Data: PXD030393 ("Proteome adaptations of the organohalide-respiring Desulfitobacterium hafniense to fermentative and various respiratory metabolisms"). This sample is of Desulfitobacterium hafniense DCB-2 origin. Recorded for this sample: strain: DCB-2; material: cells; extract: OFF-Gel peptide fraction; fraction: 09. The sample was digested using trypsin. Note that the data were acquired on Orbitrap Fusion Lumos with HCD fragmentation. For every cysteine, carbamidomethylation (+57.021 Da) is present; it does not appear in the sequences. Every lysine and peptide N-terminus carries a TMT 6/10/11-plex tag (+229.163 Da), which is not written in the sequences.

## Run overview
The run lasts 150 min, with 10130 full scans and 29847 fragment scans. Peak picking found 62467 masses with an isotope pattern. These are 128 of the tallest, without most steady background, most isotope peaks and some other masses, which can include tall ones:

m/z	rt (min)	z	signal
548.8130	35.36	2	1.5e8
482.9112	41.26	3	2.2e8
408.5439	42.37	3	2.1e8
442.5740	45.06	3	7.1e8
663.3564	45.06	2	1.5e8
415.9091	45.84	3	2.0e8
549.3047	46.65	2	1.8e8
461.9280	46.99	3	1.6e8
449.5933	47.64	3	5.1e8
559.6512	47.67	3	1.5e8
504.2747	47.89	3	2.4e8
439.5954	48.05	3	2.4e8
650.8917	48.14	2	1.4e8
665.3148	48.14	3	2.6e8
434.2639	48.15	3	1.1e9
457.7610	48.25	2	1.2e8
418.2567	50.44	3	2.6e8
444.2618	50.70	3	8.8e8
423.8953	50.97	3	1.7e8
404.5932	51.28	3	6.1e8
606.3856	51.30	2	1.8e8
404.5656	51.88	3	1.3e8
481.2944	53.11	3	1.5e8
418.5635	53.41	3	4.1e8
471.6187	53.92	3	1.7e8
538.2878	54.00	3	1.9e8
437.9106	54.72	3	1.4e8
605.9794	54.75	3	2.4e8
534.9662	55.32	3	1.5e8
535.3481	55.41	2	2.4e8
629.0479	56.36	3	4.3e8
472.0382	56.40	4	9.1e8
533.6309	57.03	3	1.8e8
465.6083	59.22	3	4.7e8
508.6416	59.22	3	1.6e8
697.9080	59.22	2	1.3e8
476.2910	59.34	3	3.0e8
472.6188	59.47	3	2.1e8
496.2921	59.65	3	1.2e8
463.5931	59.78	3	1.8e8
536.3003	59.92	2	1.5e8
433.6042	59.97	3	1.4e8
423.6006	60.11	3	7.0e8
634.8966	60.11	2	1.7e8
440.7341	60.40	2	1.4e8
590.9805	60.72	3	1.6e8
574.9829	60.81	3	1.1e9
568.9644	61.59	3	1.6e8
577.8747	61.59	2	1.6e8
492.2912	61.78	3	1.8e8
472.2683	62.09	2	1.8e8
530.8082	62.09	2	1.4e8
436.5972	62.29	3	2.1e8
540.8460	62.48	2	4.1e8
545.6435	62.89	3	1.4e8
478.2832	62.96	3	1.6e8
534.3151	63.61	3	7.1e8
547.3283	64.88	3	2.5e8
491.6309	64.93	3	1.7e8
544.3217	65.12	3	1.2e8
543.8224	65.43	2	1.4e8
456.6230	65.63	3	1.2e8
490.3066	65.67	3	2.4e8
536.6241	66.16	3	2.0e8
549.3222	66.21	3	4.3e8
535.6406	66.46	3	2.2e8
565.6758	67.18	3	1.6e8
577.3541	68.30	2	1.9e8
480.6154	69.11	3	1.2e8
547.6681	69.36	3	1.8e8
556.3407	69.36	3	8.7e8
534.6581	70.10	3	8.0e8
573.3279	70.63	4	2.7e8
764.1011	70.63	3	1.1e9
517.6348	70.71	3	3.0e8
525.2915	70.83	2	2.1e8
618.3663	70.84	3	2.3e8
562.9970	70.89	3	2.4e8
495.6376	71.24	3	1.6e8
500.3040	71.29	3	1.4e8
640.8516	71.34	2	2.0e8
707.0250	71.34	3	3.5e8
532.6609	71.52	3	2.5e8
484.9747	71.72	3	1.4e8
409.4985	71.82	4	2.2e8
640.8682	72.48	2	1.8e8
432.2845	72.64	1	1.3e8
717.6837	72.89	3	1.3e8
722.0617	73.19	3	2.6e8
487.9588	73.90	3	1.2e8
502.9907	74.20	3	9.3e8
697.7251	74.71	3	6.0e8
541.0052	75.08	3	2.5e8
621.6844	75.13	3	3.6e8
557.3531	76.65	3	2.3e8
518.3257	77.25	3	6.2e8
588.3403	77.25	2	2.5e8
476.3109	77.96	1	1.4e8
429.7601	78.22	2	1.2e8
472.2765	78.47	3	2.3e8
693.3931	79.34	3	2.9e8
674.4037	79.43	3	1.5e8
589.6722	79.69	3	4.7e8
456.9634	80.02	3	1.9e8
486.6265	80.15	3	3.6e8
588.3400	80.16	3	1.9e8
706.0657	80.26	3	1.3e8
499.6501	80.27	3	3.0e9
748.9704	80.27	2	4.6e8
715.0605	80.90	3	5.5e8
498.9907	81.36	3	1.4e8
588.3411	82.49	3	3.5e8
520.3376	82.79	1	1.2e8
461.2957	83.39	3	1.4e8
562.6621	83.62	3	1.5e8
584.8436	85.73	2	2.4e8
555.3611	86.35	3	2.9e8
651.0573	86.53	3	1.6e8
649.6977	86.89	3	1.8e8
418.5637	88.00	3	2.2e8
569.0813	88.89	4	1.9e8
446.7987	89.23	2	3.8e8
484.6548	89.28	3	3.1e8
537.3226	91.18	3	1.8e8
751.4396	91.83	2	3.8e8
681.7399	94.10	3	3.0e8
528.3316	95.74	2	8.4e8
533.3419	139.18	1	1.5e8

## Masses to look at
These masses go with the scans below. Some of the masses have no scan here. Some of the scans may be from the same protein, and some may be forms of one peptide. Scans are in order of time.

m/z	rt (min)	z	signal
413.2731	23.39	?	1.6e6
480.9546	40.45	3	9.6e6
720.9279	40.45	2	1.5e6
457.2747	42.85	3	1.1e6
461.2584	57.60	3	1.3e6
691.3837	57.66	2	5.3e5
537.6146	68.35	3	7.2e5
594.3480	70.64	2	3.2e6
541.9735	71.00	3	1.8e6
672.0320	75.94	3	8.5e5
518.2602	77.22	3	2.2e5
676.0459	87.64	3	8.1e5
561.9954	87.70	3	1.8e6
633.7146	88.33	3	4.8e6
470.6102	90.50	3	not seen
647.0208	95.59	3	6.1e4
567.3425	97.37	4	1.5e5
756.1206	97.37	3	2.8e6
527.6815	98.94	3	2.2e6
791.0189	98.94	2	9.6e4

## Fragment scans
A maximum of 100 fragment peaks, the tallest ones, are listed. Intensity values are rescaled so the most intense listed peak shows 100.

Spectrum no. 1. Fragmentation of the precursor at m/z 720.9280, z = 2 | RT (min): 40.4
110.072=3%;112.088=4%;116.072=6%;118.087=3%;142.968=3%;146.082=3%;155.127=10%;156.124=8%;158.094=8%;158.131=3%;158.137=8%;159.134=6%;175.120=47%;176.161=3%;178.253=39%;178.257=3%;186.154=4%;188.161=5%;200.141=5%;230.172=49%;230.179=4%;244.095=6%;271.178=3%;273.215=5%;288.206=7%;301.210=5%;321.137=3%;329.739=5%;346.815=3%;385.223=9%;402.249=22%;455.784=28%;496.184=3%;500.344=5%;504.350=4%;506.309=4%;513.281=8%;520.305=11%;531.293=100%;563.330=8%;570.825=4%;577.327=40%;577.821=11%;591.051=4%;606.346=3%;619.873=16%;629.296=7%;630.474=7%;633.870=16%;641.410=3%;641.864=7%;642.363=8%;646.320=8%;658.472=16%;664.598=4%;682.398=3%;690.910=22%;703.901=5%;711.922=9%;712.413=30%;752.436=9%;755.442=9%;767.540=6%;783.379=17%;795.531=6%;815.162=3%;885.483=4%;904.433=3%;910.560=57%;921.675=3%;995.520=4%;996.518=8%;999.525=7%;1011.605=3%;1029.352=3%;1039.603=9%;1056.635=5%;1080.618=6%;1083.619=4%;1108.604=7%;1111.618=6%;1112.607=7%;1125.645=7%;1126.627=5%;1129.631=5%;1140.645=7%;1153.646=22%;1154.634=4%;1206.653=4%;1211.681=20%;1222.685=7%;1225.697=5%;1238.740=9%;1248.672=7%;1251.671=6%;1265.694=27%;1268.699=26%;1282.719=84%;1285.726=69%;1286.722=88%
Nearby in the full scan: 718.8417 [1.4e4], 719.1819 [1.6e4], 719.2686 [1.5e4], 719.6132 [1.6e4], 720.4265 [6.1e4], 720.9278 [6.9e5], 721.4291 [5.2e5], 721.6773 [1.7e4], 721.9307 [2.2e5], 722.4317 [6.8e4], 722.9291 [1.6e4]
Matches:
#1 AKHDENIR - 99%
Annotation: 175.120 (y1), 288.206 (y2), 402.249 (y3), 531.293 (y4), 646.320 (y5), 783.379 (y6), 1140.645 (y7), 570.825 (y7++), 301.210 (b1), 658.472 (b2), 795.531 (b3), 910.560 (b4), 455.784 (b4++), 1039.603 (b5), 520.305 (b5++), 1153.646 (b6), 577.327 (b6++), 633.870 (b7++), 158.094 (y1-NH3), 271.178 (y2-NH3), 385.223 (y3-NH3), 513.281 (y4-H2O), 629.296 (y5-NH3), 273.215 (a1), 630.474 (a2), 767.540 (a3), 1011.605 (a5), 1125.645 (a6), 711.922 (precursor-H2O++), 712.413 (precursor-NH3++), 244.095 (int EN), 496.184 (int HDEN), 110.072 (immonium H), 112.088 (immonium R-NH3), 230.172 (cleaved tag)

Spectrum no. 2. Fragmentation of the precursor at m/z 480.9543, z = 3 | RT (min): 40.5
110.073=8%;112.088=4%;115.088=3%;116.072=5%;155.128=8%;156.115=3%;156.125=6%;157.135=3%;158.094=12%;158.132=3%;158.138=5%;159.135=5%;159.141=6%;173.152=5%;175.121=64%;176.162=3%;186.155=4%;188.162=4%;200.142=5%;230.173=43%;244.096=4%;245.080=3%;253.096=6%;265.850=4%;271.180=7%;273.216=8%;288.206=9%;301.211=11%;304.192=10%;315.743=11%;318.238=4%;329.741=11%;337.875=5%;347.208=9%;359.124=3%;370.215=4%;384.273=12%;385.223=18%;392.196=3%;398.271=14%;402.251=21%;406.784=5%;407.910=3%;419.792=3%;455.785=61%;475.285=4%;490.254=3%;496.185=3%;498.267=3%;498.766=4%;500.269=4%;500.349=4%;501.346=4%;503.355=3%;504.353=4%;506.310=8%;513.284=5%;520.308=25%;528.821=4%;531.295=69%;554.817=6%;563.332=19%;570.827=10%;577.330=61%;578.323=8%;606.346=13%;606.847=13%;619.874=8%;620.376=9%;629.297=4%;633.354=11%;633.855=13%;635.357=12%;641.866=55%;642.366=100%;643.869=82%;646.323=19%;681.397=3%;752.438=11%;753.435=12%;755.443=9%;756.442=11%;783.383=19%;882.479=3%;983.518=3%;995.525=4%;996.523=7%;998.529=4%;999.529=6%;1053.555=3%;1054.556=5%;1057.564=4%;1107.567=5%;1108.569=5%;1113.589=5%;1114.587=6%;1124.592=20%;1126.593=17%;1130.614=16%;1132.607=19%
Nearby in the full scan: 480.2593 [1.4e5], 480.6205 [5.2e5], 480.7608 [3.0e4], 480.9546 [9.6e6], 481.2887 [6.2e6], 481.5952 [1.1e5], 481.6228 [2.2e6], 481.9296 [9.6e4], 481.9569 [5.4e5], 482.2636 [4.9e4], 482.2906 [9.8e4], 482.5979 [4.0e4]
The same neutral mass as scan 1, at another charge and at about the same time. Shared peaks include that scan's b6++, y1, y2, y3, y4, y5, y6 and y7++.
Matches:
#1 AKHDENIR - 99%
Annotation: 175.121 (y1), 288.206 (y2), 402.251 (y3), 531.295 (y4), 646.323 (y5), 783.383 (y6), 392.196 (y6++), 570.827 (y7++), 301.211 (b1), 329.741 (b2++), 398.271 (b3++), 455.785 (b4++), 520.308 (b5++), 577.330 (b6++), 158.094 (y1-NH3), 271.180 (y2-NH3), 385.223 (y3-NH3), 513.284 (y4-H2O), 629.297 (y5-NH3), 273.216 (a1), 359.124 (int DEN), 496.185 (int HDEN), 110.073 (immonium H), 112.088 (immonium R-NH3), 230.173 (cleaved tag)

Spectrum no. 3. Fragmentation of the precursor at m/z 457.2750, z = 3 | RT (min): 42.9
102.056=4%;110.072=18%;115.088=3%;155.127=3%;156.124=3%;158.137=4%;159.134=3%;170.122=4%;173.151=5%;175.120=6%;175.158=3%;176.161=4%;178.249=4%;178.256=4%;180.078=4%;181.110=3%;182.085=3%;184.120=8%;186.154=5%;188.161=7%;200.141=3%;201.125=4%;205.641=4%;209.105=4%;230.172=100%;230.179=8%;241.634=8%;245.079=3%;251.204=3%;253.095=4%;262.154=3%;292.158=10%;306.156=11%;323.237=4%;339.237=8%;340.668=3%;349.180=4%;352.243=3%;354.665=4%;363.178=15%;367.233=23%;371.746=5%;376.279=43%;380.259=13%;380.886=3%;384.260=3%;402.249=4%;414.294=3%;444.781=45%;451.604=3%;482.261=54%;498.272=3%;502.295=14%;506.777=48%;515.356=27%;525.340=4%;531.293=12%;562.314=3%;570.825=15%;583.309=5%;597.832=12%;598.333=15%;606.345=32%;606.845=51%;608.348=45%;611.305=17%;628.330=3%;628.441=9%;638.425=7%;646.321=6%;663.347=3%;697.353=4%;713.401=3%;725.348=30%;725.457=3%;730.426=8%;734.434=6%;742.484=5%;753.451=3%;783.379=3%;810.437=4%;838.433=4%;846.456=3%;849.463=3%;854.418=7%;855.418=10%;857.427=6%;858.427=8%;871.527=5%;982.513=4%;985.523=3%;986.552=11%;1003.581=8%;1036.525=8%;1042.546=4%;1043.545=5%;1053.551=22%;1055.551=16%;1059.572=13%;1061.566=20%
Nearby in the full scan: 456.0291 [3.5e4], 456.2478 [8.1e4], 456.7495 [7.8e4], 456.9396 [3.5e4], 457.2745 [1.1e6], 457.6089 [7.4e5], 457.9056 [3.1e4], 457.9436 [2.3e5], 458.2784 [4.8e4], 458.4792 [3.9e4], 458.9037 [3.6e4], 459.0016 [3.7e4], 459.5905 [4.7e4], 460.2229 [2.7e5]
Matches:
#1 HDENIRK - 99%
Annotation: 376.279 (y1), 323.237 (y3++), 380.259 (y4++), 444.781 (y5++), 1003.581 (y6), 502.295 (y6++), 367.233 (b1), 184.120 (b1++), 482.261 (b2), 241.634 (b2++), 611.305 (b3), 306.156 (b3++), 725.348 (b4), 363.178 (b4++), 838.433 (b5), 515.356 (y2-NH3), 628.441 (y3-NH3), 742.484 (y4-NH3), 371.746 (y4-NH3++), 871.527 (y5-NH3), 986.552 (y6-NH3), 354.665 (b4-NH3++), 339.237 (a1), 583.309 (a3), 697.353 (a4), 810.437 (a5), 102.056 (immonium E), 110.072 (immonium H), 230.172 (cleaved tag)

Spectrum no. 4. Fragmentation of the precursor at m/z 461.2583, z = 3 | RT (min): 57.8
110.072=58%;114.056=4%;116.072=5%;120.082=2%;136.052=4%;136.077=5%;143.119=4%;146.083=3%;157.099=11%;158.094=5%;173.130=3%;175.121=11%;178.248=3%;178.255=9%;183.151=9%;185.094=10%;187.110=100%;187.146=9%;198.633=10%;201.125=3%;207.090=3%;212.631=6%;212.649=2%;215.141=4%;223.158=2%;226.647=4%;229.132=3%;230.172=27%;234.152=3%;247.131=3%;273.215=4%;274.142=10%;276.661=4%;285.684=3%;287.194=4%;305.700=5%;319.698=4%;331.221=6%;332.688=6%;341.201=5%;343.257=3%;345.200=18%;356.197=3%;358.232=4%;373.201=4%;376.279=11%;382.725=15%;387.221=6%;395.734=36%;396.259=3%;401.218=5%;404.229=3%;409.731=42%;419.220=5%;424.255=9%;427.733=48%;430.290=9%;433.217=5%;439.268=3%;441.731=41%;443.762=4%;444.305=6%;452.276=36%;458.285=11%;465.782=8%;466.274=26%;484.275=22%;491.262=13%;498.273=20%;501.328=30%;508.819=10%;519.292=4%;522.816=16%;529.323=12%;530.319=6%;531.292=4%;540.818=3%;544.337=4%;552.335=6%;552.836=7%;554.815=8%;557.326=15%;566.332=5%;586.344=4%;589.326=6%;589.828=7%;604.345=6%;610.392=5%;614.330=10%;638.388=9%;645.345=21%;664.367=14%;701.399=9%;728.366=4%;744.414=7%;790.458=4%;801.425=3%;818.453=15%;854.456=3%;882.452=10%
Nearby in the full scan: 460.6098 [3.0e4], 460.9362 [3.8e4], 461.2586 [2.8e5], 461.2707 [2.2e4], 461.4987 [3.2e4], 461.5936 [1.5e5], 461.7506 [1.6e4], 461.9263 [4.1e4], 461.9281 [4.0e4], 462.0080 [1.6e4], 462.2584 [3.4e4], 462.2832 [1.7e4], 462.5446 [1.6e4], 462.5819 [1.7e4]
Matches:
#1 DRPM(ox)HILSPA - 90%
#2 DRP(ox)MHILSPA - 10%
Annotation (first sequence): 187.110 (y2), 274.142 (y3), 345.200 (b1), 373.201 (b4++), 882.452 (b5), 441.731 (b5++), 498.273 (b6++), 554.815 (b7++), 484.275 (b2-NH3), 728.366 (b4-NH3), 818.453 (b5-CH4SO), 433.217 (b5-NH3++), 589.326 (b8-H2O++), 854.456 (a5), 110.072 (immonium H), 230.172 (cleaved tag), 589.828 (b8-H2O++ isotope)

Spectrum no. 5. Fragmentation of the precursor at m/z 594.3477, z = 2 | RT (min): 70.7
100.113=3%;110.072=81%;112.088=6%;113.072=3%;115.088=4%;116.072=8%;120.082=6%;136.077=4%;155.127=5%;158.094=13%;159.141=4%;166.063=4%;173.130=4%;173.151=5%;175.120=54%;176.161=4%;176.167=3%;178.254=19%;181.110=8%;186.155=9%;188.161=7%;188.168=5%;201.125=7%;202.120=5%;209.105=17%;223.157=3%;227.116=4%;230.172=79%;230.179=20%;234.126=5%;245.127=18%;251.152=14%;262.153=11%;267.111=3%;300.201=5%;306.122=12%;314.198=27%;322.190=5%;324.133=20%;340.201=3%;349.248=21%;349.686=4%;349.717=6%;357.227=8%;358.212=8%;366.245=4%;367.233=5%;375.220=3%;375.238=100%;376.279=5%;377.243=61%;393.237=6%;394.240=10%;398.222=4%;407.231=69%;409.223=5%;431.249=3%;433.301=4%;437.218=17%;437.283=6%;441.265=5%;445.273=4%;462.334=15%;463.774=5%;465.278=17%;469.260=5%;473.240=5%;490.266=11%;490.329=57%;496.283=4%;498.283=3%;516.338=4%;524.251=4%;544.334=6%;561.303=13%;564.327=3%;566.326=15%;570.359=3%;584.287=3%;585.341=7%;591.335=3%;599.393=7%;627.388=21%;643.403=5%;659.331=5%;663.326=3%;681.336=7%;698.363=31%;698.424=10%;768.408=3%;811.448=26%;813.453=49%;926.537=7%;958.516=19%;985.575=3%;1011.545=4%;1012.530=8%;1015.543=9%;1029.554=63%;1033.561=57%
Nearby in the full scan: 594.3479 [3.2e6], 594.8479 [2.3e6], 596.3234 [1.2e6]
Matches:
#1 FIHADLSR - 99%
Annotation: 175.120 (y1), 262.153 (y2), 375.238 (y3), 490.266 (y4), 561.303 (y5), 698.363 (y6), 349.686 (y6++), 811.448 (y7), 377.243 (b1), 490.329 (b2), 627.388 (b3), 698.424 (b4), 349.717 (b4++), 813.453 (b5), 407.231 (b5++), 926.537 (b6), 463.774 (b6++), 158.094 (y1-NH3), 245.127 (y2-NH3), 357.227 (y3-H2O), 358.212 (y3-NH3), 473.240 (y4-NH3), 681.336 (y6-NH3), 398.222 (b5-H2O++), 498.283 (b7-H2O++), 349.248 (a1), 462.334 (a2), 599.393 (a3), 585.341 (precursor-H2O++), 173.130 (int LS-CO), 181.110 (int HA-CO), 201.125 (int LS), 209.105 (int HA), 223.157 (int IH-CO), 251.152 (int IH), 322.190 (int IHA), 324.133 (int HAD), 437.218 (int IHAD), 110.072 (immonium H), 112.088 (immonium R-NH3), 120.082 (immonium F), 230.172 (cleaved tag)

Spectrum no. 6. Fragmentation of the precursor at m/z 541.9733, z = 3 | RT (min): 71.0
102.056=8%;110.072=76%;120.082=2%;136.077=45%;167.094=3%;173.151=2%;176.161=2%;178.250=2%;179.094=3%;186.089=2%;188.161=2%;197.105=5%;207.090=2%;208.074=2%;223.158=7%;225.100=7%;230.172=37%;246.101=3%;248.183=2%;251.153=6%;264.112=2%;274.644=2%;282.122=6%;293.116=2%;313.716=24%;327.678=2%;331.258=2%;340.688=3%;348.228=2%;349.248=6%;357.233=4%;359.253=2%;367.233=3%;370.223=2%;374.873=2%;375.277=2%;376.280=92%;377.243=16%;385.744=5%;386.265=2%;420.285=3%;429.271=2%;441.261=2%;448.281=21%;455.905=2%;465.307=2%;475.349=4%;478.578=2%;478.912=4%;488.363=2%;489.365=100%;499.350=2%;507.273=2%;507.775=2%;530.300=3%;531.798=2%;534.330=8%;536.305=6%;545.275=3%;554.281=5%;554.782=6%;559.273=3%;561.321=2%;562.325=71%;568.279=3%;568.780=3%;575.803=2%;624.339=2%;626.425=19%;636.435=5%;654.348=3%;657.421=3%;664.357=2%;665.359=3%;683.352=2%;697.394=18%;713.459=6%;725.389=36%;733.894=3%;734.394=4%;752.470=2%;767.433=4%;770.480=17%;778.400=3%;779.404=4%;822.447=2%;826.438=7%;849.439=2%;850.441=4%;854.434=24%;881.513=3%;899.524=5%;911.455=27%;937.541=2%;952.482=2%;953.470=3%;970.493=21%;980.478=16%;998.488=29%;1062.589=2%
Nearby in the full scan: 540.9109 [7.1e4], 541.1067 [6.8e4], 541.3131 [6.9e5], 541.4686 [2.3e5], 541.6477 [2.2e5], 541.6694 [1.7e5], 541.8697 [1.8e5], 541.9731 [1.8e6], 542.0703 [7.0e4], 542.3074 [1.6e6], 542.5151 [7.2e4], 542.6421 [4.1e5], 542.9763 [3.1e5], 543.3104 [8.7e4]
Matches:
#1 FANYEGSHLK - 99%
Annotation: 376.280 (y1), 489.365 (y2), 626.425 (y3), 313.716 (y3++), 713.459 (y4), 357.233 (y4++), 770.480 (y5), 385.744 (y5++), 899.524 (y6), 1062.589 (y7), 531.798 (y7++), 624.339 (y9++), 377.243 (b1), 448.281 (b2), 562.325 (b3), 725.389 (b4), 854.434 (b5), 911.455 (b6), 998.488 (b7), 568.279 (b8++), 359.253 (y1-NH3), 348.228 (y4-H2O++), 752.470 (y5-H2O), 881.513 (y6-H2O), 441.261 (y6-H2O++), 980.478 (b7-H2O), 559.273 (b8-H2O++), 349.248 (a1), 420.285 (a2), 534.330 (a3), 697.394 (a4), 826.438 (a5), 970.493 (a7), 186.089 (int AN), 197.105 (int SH-CO), 207.090 (int SH-H2O), 223.158 (int HL-CO), 225.100 (int SH), 251.153 (int HL), 264.112 (int GSH-H2O), 282.122 (int GSH), 293.116 (int YE), 102.056 (immonium E), 110.072 (immonium H), 120.082 (immonium F), 136.077 (immonium Y), 230.172 (cleaved tag), 568.780 (b8++ isotope)

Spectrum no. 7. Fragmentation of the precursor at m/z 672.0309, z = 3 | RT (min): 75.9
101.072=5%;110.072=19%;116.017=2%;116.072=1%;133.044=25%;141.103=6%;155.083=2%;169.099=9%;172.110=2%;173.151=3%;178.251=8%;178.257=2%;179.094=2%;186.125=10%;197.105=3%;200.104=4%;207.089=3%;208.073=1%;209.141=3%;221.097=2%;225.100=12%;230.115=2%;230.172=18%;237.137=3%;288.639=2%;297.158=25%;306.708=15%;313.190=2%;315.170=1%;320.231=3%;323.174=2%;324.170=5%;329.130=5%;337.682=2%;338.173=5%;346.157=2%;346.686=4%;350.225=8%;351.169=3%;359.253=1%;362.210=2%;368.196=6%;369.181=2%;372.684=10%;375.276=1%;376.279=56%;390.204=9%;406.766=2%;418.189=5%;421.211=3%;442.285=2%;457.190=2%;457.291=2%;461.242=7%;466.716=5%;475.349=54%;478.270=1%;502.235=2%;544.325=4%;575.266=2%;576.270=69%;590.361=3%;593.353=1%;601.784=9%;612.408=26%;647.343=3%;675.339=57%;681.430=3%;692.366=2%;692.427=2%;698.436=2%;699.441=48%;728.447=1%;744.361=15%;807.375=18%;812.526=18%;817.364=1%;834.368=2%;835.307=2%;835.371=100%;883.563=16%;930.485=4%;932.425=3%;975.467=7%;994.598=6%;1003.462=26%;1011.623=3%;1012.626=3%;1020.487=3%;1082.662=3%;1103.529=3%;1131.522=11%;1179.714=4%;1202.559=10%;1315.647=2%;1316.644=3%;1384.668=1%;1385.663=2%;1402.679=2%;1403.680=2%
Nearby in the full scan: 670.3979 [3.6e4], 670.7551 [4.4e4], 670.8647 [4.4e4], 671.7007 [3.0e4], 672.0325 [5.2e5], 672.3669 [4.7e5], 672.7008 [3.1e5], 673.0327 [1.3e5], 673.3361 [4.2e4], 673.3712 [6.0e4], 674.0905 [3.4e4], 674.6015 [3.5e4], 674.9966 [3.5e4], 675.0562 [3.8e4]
Matches:
#1 CADVCPAQAISHVK - 99%
Annotation: 376.279 (y1), 475.349 (y2), 612.408 (y3), 306.708 (y3++), 699.441 (y4), 350.225 (y4++), 812.526 (y5), 406.766 (y5++), 883.563 (y6), 442.285 (y6++), 1011.623 (y7), 1082.662 (y8), 1179.714 (y9), 590.361 (y9++), 390.204 (b1), 461.242 (b2), 576.270 (b3), 675.339 (b4), 835.371 (b5), 932.425 (b6), 1003.462 (b7), 1131.522 (b8), 1202.559 (b9), 1315.647 (b10), 1402.679 (b11), 359.253 (y1-NH3), 681.430 (y4-H2O), 994.598 (y7-NH3), 817.364 (b5-H2O), 1384.668 (b11-H2O), 1385.663 (b11-NH3), 362.210 (a1), 647.343 (a4), 807.375 (a5), 975.467 (a7), 1103.529 (a8), 141.103 (int PA-CO), 169.099 (int PA), 172.110 (int AQ-CO), 197.105 (int SH-CO), 200.104 (int AQ), 207.089 (int SH-H2O), 209.141 (int HV-CO), 225.100 (int SH), 237.137 (int HV), 297.158 (int PAQ), 313.190 (int QAI), 324.170 (int SHV), 329.130 (int CPA), 368.196 (int PAQA), 457.190 (int CPAQ), 101.072 (immonium Q), 110.072 (immonium H), 133.044 (immonium C(cam)), 230.172 (cleaved tag), 1012.626 (y7 isotope), 1316.644 (b10 isotope), 1403.680 (b11 isotope)

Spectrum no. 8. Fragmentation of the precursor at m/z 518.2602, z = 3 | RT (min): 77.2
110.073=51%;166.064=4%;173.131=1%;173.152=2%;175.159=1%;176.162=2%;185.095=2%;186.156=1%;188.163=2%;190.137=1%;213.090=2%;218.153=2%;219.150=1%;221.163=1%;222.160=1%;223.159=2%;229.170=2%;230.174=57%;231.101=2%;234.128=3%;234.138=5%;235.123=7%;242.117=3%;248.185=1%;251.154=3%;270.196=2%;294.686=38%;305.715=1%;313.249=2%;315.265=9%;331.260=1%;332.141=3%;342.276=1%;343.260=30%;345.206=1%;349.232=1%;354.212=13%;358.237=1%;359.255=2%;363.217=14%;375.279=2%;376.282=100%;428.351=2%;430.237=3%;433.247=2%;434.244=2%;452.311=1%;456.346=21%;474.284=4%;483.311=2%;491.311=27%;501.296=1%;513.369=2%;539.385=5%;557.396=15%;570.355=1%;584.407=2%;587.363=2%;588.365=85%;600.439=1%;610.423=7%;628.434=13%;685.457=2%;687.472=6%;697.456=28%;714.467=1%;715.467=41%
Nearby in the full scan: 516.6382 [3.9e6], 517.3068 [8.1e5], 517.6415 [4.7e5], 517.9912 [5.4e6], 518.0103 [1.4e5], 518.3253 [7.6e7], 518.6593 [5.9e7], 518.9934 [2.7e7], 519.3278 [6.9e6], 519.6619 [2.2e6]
Matches: unidentified

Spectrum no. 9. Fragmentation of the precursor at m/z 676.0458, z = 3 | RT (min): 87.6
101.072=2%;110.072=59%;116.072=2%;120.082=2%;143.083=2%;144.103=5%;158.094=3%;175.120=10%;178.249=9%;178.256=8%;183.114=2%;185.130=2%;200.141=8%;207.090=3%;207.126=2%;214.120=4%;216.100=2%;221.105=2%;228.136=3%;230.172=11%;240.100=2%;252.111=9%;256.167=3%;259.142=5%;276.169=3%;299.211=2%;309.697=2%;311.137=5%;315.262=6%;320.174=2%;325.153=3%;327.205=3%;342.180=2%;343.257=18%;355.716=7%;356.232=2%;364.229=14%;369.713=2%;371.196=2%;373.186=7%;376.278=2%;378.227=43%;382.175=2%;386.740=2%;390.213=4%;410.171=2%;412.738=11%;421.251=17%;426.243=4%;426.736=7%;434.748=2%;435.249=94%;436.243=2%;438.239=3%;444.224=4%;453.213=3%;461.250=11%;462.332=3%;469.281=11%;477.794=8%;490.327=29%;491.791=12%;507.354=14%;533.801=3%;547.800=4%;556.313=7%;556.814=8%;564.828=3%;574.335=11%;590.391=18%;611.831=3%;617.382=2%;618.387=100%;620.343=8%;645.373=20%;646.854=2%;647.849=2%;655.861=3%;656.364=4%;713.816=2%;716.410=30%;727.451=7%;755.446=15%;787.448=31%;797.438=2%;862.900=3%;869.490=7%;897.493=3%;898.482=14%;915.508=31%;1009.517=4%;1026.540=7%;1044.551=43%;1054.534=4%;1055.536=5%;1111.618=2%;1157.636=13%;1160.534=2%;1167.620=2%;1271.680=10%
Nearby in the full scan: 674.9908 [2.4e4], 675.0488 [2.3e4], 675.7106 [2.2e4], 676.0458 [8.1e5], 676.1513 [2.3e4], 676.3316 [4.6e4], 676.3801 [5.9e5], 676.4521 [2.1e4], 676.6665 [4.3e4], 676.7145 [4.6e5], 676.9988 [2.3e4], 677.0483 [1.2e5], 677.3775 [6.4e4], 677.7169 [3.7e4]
Matches:
#1 IFQHNIEQAAALANTR - 99%
Annotation: 175.120 (y1), 276.169 (y2), 390.213 (y3), 461.250 (y4), 574.335 (y5), 645.373 (y6), 716.410 (y7), 787.448 (y8), 915.508 (y9), 1044.551 (y10), 1157.636 (y11), 1271.680 (y12), 343.257 (b1), 490.327 (b2), 618.387 (b3), 755.446 (b4), 378.227 (b4++), 869.490 (b5), 435.249 (b5++), 491.791 (b6++), 1111.618 (b7), 556.313 (b7++), 620.343 (b8++), 655.861 (b9++), 158.094 (y1-NH3), 259.142 (y2-NH3), 373.186 (y3-NH3), 444.224 (y4-NH3), 897.493 (y9-H2O), 898.482 (y9-NH3), 1026.540 (y10-H2O), 369.713 (b4-NH3++), 426.243 (b5-H2O++), 426.736 (b5-NH3++), 547.800 (b7-NH3++), 611.831 (b8-NH3++), 646.854 (b9-H2O++), 315.262 (a1), 462.332 (a2), 590.391 (a3), 727.451 (a4), 143.083 (int AA), 185.130 (int AL), 200.141 (int NI-CO), 214.120 (int AAA), 216.100 (int NT), 228.136 (int NI), 252.111 (int HN), 256.167 (int AAL), 327.205 (int AAAL), 342.180 (int QAAA), 371.196 (int IEQ), 101.072 (immonium Q), 110.072 (immonium H), 120.082 (immonium F), 230.172 (cleaved tag), 556.814 (b7++ isotope), 656.364 (b9++ isotope)

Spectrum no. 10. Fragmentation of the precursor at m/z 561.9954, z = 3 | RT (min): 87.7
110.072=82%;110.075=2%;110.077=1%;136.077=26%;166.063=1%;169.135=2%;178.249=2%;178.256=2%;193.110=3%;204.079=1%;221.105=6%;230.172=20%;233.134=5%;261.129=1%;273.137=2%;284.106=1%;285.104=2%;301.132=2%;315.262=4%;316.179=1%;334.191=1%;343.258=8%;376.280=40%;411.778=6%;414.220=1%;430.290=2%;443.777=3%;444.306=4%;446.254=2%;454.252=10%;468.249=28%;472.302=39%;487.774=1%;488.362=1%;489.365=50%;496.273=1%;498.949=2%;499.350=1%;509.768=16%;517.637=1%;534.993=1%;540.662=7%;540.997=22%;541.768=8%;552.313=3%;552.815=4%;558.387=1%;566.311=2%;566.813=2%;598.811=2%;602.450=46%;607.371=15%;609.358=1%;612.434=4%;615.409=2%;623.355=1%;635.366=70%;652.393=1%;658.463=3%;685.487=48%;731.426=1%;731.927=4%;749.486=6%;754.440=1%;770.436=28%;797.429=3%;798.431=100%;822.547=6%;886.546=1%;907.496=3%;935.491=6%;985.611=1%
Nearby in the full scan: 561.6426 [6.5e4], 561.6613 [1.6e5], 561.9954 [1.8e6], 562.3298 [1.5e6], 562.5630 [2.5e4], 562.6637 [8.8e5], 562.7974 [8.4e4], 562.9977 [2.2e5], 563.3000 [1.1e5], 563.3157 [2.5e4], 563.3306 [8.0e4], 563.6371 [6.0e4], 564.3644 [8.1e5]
Matches:
#1 LEYYHM(ox)LLK - 99%
Annotation: 376.280 (y1), 489.365 (y2), 602.450 (y3), 749.486 (y4), 886.546 (y5), 443.777 (y5++), 343.258 (b1), 472.302 (b2), 635.366 (b3), 798.431 (b4), 935.491 (b5), 468.249 (b5++), 541.768 (b6++), 685.487 (y4-CH4SO), 822.547 (y5-CH4SO), 411.778 (y5-CH4SO++), 985.611 (y6-CH4SO), 315.262 (a1), 444.306 (a2), 607.371 (a3), 770.436 (a4), 907.496 (a5), 540.662 (precursor-CH4SO+++), 233.134 (int M(ox)L-CO), 261.129 (int M(ox)L), 273.137 (int YH-CO), 285.104 (int HM(ox)), 301.132 (int YH), 110.072 (immonium H), 136.077 (immonium Y), 230.172 (cleaved tag)

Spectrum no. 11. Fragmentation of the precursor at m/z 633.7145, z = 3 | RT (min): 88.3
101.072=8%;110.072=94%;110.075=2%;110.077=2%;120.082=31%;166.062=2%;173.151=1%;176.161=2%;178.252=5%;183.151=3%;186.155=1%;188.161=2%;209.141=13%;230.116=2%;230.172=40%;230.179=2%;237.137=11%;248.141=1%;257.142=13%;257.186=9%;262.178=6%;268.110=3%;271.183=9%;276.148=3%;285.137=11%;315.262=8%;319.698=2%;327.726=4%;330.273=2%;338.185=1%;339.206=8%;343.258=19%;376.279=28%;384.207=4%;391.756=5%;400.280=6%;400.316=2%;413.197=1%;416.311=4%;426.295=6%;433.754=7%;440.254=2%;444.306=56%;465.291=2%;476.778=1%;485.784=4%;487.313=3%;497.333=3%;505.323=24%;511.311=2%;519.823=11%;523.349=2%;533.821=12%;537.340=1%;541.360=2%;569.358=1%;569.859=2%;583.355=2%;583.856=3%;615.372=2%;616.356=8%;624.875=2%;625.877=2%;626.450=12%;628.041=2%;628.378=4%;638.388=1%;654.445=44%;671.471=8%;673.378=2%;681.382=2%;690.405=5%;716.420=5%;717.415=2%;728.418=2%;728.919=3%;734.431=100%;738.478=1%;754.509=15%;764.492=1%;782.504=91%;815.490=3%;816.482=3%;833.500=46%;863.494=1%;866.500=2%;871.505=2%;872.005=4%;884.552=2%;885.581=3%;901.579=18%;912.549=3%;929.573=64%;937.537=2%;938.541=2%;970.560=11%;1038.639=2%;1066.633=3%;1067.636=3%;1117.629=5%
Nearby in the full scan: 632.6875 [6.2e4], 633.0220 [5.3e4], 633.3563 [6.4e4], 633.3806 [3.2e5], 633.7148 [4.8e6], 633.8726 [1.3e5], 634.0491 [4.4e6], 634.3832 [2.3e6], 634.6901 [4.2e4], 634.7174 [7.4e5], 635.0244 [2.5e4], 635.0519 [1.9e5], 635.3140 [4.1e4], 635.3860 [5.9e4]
Matches:
#1 LTPLQFHVTQEK - 99%
Annotation: 376.279 (y1), 505.323 (y2), 734.431 (y4), 833.500 (y5), 970.560 (y6), 485.784 (y6++), 1117.629 (y7), 728.418 (y10++), 343.258 (b1), 444.306 (b2), 541.360 (b3), 654.445 (b4), 782.504 (b5), 929.573 (b6), 1066.633 (b7), 533.821 (b7++), 583.355 (b8++), 487.313 (y2-H2O), 615.372 (y3-H2O), 616.356 (y3-NH3), 716.420 (y4-H2O), 815.490 (y5-H2O), 476.778 (y6-H2O++), 426.295 (b2-H2O), 523.349 (b3-H2O), 764.492 (b5-H2O), 912.549 (b6-NH3), 624.875 (b9-H2O++), 315.262 (a1), 416.311 (a2), 626.450 (a4), 754.509 (a5), 901.579 (a6), 1038.639 (a7), 628.041 (precursor-NH3+++), 209.141 (int HV-CO), 230.116 (int TQ), 237.137 (int HV), 257.142 (int FH-CO), 285.137 (int FH), 338.185 (int HVT), 339.206 (int PLQ), 384.207 (int FHV), 413.197 (int QFH), 440.254 (int TPLQ), 101.072 (immonium Q), 110.072 (immonium H), 120.082 (immonium F), 230.172 (cleaved tag), 583.856 (b8++ isotope), 728.919 (y10++ isotope), 1067.636 (b7 isotope)

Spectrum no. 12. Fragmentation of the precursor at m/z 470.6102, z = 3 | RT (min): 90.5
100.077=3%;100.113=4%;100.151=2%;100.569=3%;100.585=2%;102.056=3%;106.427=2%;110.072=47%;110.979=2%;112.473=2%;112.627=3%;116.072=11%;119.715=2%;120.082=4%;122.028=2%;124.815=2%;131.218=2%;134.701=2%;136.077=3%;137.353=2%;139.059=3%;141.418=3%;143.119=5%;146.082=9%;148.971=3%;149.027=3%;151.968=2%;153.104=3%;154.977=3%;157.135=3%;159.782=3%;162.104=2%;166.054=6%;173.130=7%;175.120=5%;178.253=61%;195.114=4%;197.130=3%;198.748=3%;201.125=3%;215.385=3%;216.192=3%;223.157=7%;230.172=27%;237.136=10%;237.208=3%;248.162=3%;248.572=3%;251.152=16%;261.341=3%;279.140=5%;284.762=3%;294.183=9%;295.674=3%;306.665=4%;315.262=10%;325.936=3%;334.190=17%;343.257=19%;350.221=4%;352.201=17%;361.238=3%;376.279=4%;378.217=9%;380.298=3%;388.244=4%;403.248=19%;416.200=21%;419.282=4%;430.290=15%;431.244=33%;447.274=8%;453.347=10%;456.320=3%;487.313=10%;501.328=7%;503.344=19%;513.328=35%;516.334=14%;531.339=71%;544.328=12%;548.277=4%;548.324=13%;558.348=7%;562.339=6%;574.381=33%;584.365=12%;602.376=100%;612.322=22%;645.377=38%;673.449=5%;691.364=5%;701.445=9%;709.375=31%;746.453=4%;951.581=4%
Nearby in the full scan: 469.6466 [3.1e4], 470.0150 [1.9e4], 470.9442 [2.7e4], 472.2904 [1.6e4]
Matches:
#1 LSTAVPPVHLM(ox) - 99%
Annotation: 166.054 (y1), 279.140 (y2), 416.200 (y3), 612.322 (y5), 306.665 (y5++), 709.375 (y6), 343.257 (b1), 430.290 (b2), 531.339 (b3), 602.376 (b4), 701.445 (b5), 102.056 (y1-CH4SO), 352.201 (y3-CH4SO), 548.324 (y5-CH4SO), 645.377 (y6-CH4SO), 513.328 (b3-H2O), 584.365 (b4-H2O), 315.262 (a1), 503.344 (a3), 574.381 (a4), 673.449 (a5), 195.114 (int PP), 197.130 (int VP), 223.157 (int HL-CO), 237.136 (int VH), 251.152 (int HL), 294.183 (int VPP), 334.190 (int PVH), 350.221 (int VHL), 431.244 (int PPVH), 447.274 (int PVHL), 544.328 (int PPVHL), 110.072 (immonium H), 230.172 (cleaved tag)

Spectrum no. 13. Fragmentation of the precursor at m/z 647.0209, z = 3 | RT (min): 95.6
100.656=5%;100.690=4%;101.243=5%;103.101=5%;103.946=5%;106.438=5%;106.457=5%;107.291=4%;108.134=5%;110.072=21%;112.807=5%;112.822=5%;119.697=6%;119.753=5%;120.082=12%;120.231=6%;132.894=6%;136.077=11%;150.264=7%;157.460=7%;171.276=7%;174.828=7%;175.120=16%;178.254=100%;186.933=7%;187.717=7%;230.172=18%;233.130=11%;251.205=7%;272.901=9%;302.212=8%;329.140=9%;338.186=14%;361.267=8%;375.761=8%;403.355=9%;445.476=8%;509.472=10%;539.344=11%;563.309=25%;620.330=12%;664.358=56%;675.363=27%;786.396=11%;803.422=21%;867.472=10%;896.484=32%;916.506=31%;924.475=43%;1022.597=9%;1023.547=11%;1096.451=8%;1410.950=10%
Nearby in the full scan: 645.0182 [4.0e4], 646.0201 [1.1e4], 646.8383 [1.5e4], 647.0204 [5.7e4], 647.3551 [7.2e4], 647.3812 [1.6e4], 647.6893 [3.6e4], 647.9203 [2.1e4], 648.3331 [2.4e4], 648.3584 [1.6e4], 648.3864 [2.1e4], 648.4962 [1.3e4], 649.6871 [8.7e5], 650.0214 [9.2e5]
Matches:
#1 FGETPYVLQSLHYR - 99%
Annotation: 175.120 (y1), 338.186 (y2), 675.363 (y5), 803.422 (y6), 916.506 (y7), 563.309 (b3), 664.358 (b4), 924.475 (b6), 1023.547 (b7), 786.396 (y6-NH3), 896.484 (a6), 110.072 (immonium H), 120.082 (immonium F), 136.077 (immonium Y), 230.172 (cleaved tag)

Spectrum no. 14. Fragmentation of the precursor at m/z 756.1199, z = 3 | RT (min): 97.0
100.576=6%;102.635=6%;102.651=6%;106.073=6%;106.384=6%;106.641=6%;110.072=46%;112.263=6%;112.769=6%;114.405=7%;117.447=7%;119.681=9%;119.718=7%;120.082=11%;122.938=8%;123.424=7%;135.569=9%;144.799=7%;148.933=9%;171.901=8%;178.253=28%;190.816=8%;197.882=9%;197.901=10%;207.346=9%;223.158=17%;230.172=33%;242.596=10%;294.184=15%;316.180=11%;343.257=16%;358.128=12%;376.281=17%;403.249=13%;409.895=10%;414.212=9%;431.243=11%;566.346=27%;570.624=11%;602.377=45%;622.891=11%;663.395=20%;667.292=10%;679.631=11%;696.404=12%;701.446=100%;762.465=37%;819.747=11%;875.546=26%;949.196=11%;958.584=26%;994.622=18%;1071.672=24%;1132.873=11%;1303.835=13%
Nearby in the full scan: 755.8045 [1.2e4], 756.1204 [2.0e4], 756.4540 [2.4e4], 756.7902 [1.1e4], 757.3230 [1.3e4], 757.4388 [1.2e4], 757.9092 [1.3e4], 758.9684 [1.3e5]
Against scan 12, the neutral mass is about 856.53 Da heavier. Recurring here: that scan's b1, b4 and b5.
Matches:
#1 LSTAVPPVHLM(ox)IVGTEK - 99%
Annotation: 376.281 (y1), 663.395 (y4), 762.465 (y5), 875.546 (y6), 343.257 (b1), 602.377 (b4), 701.446 (b5), 994.622 (b8), 566.346 (b9++), 622.891 (b10++), 696.404 (b11++), 958.584 (y7-CH4SO), 1071.672 (y8-CH4SO), 294.184 (int VPP), 431.243 (int PPVH), 110.072 (immonium H), 230.172 (cleaved tag)

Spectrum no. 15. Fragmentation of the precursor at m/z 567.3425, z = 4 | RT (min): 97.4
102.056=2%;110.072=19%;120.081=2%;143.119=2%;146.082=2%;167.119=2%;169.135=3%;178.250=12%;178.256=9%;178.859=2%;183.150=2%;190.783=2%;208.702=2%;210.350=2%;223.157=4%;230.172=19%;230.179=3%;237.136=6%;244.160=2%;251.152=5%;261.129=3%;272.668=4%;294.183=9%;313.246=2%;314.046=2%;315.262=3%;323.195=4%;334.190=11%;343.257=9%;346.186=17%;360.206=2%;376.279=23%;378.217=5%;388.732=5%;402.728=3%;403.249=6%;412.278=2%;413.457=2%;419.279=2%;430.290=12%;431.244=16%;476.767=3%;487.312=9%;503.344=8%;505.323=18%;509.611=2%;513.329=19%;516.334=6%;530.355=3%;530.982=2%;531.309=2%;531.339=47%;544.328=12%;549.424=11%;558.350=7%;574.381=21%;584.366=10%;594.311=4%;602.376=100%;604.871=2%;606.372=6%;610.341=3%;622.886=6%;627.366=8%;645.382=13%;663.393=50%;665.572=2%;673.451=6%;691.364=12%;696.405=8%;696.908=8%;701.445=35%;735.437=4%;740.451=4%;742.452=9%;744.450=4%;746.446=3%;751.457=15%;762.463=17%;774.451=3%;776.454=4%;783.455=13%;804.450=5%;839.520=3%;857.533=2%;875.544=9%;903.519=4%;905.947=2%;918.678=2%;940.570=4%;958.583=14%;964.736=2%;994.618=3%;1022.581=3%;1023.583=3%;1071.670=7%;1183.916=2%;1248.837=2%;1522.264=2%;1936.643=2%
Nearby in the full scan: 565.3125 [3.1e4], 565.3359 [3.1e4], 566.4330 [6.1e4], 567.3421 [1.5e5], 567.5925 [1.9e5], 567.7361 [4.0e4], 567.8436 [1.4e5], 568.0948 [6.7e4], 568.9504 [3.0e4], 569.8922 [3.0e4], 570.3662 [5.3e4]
Same neutral mass as scan 14, in a different charge state and at about the same time. The peaks in common include scan 14's b5, b8, b10++, b11++, y1, y4, y5 and y6.
Matches:
#1 LSTAVPPVHLM(ox)IVGTEK - 99%
Annotation: 376.279 (y1), 505.323 (y2), 606.372 (y3), 663.393 (y4), 762.463 (y5), 875.544 (y6), 1022.581 (y7), 783.455 (y12++), 343.257 (b1), 430.290 (b2), 531.339 (b3), 602.376 (b4), 701.445 (b5), 994.618 (b8), 622.886 (b10++), 696.405 (b11++), 487.312 (y2-H2O), 244.160 (y2-H2O++), 645.382 (y4-H2O), 323.195 (y4-H2O++), 744.450 (y5-H2O), 857.533 (y6-H2O), 958.583 (y7-CH4SO), 1071.670 (y8-CH4SO), 751.457 (y12-CH4SO++), 774.451 (y12-H2O++), 412.278 (b2-H2O), 513.329 (b3-H2O), 584.366 (b4-H2O), 315.262 (a1), 503.344 (a3), 574.381 (a4), 673.451 (a5), 223.157 (int HL-CO), 237.136 (int VH), 251.152 (int HL), 261.129 (int LM(ox)), 294.183 (int VPP), 334.190 (int PVH), 431.244 (int PPVH), 544.328 (int PPVHL), 594.311 (int PVHLM(ox)), 691.364 (int PPVHLM(ox)), 102.056 (immonium E), 110.072 (immonium H), 230.172 (cleaved tag), 696.908 (b11++ isotope)

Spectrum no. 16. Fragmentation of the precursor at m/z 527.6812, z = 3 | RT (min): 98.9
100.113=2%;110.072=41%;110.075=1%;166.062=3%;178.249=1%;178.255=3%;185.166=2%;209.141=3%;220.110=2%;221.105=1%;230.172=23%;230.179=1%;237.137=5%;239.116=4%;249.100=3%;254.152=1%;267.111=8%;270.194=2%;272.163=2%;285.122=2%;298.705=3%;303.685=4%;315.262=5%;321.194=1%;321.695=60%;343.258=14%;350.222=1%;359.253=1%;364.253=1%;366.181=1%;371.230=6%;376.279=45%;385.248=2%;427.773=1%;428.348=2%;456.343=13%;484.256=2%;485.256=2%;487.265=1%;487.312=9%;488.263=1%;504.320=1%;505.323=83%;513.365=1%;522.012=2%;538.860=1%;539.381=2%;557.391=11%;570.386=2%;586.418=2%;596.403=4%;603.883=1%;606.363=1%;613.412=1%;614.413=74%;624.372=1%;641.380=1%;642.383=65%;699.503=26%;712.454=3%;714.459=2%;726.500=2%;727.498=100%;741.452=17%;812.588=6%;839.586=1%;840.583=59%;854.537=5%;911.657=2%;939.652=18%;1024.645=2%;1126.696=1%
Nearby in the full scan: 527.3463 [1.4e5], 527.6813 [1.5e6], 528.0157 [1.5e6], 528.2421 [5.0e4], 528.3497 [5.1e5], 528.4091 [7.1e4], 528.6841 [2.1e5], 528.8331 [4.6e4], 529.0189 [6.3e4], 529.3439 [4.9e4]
Matches:
#1 LLTGLLVHEK - 99%
Annotation: 376.279 (y1), 505.323 (y2), 642.383 (y3), 321.695 (y3++), 741.452 (y4), 371.230 (y4++), 854.537 (y5), 427.773 (y5++), 1024.645 (y7), 343.258 (b1), 456.343 (b2), 557.391 (b3), 614.413 (b4), 727.498 (b5), 840.583 (b6), 939.652 (b7), 538.860 (b8++), 359.253 (y1-NH3), 487.312 (y2-H2O), 624.372 (y3-H2O), 539.381 (b3-H2O), 596.403 (b4-H2O), 315.262 (a1), 428.348 (a2), 586.418 (a4), 699.503 (a5), 812.588 (a6), 911.657 (a7), 209.141 (int VH-CO), 237.137 (int VH), 239.116 (int HE-CO), 249.100 (int HE-H2O), 254.152 (int LTG-H2O), 267.111 (int HE), 272.163 (int LTG), 350.222 (int LVH), 366.181 (int VHE), 385.248 (int LTGL), 110.072 (immonium H), 230.172 (cleaved tag)

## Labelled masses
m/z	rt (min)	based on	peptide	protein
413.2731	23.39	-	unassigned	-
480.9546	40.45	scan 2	AKHDENIR	4Fe-4S ferredoxin-type domain-containing protein (B8FYL0)
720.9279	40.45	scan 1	AKHDENIR	4Fe-4S ferredoxin-type domain-containing protein (B8FYL0)
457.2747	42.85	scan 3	HDENIRK	4Fe-4S ferredoxin-type domain-containing protein (B8FYL0)
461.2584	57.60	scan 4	DRPM(ox)HILSPA (site uncertain)	4Fe-4S ferredoxin-type domain-containing protein (B8FYL0)
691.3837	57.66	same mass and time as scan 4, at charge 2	DRPM(ox)HILSPA (site uncertain)	4Fe-4S ferredoxin-type domain-containing protein (B8FYL0)
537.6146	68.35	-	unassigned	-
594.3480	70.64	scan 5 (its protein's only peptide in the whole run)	FIHADLSR	4Fe-4S ferredoxin iron-sulfur binding domain protein (B8FRP7) (rests on one peptide)
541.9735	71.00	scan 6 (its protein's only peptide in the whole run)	FANYEGSHLK	Undecaprenyl-phosphate glucose phosphotransferase (B8FWH9) (rests on one peptide)
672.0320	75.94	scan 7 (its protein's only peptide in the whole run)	CADVCPAQAISHVK	Reductive dehalogenase (B8FVX4) (rests on one peptide)
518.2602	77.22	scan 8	unassigned	-
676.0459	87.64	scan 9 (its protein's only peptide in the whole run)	IFQHNIEQAAALANTR	Zinc finger SWIM domain protein (B8FRC7) (rests on one peptide)
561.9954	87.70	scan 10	LEYYHM(ox)LLK	leuA
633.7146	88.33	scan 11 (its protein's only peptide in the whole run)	LTPLQFHVTQEK	msrA (rests on one peptide)
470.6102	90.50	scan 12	LSTAVPPVHLM(ox)	4Fe-4S ferredoxin-type domain-containing protein (B8FYL0)
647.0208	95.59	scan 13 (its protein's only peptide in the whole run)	FGETPYVLQSLHYR	NADH dehydrogenase (Quinone) (B8FUM3) (rests on one peptide)
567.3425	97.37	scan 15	LSTAVPPVHLM(ox)IVGTEK	4Fe-4S ferredoxin-type domain-containing protein (B8FYL0)
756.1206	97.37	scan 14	LSTAVPPVHLM(ox)IVGTEK	4Fe-4S ferredoxin-type domain-containing protein (B8FYL0)
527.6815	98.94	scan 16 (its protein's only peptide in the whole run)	LLTGLLVHEK	Serine-type D-Ala-D-Ala carboxypeptidase (B8FWD0) (rests on one peptide)
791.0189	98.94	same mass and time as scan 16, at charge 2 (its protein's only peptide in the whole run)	LLTGLLVHEK	Serine-type D-Ala-D-Ala carboxypeptidase (B8FWD0) (rests on one peptide)

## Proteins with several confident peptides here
- Scans 1, 2, 3, 4, 12, 14 and 15: 5 peptides of 4Fe-4S ferredoxin-type domain-containing protein (Dhaf_2910, B8FYL0). These scans cover residues 15-23, 144-153 and 223-239 of its 400 residues.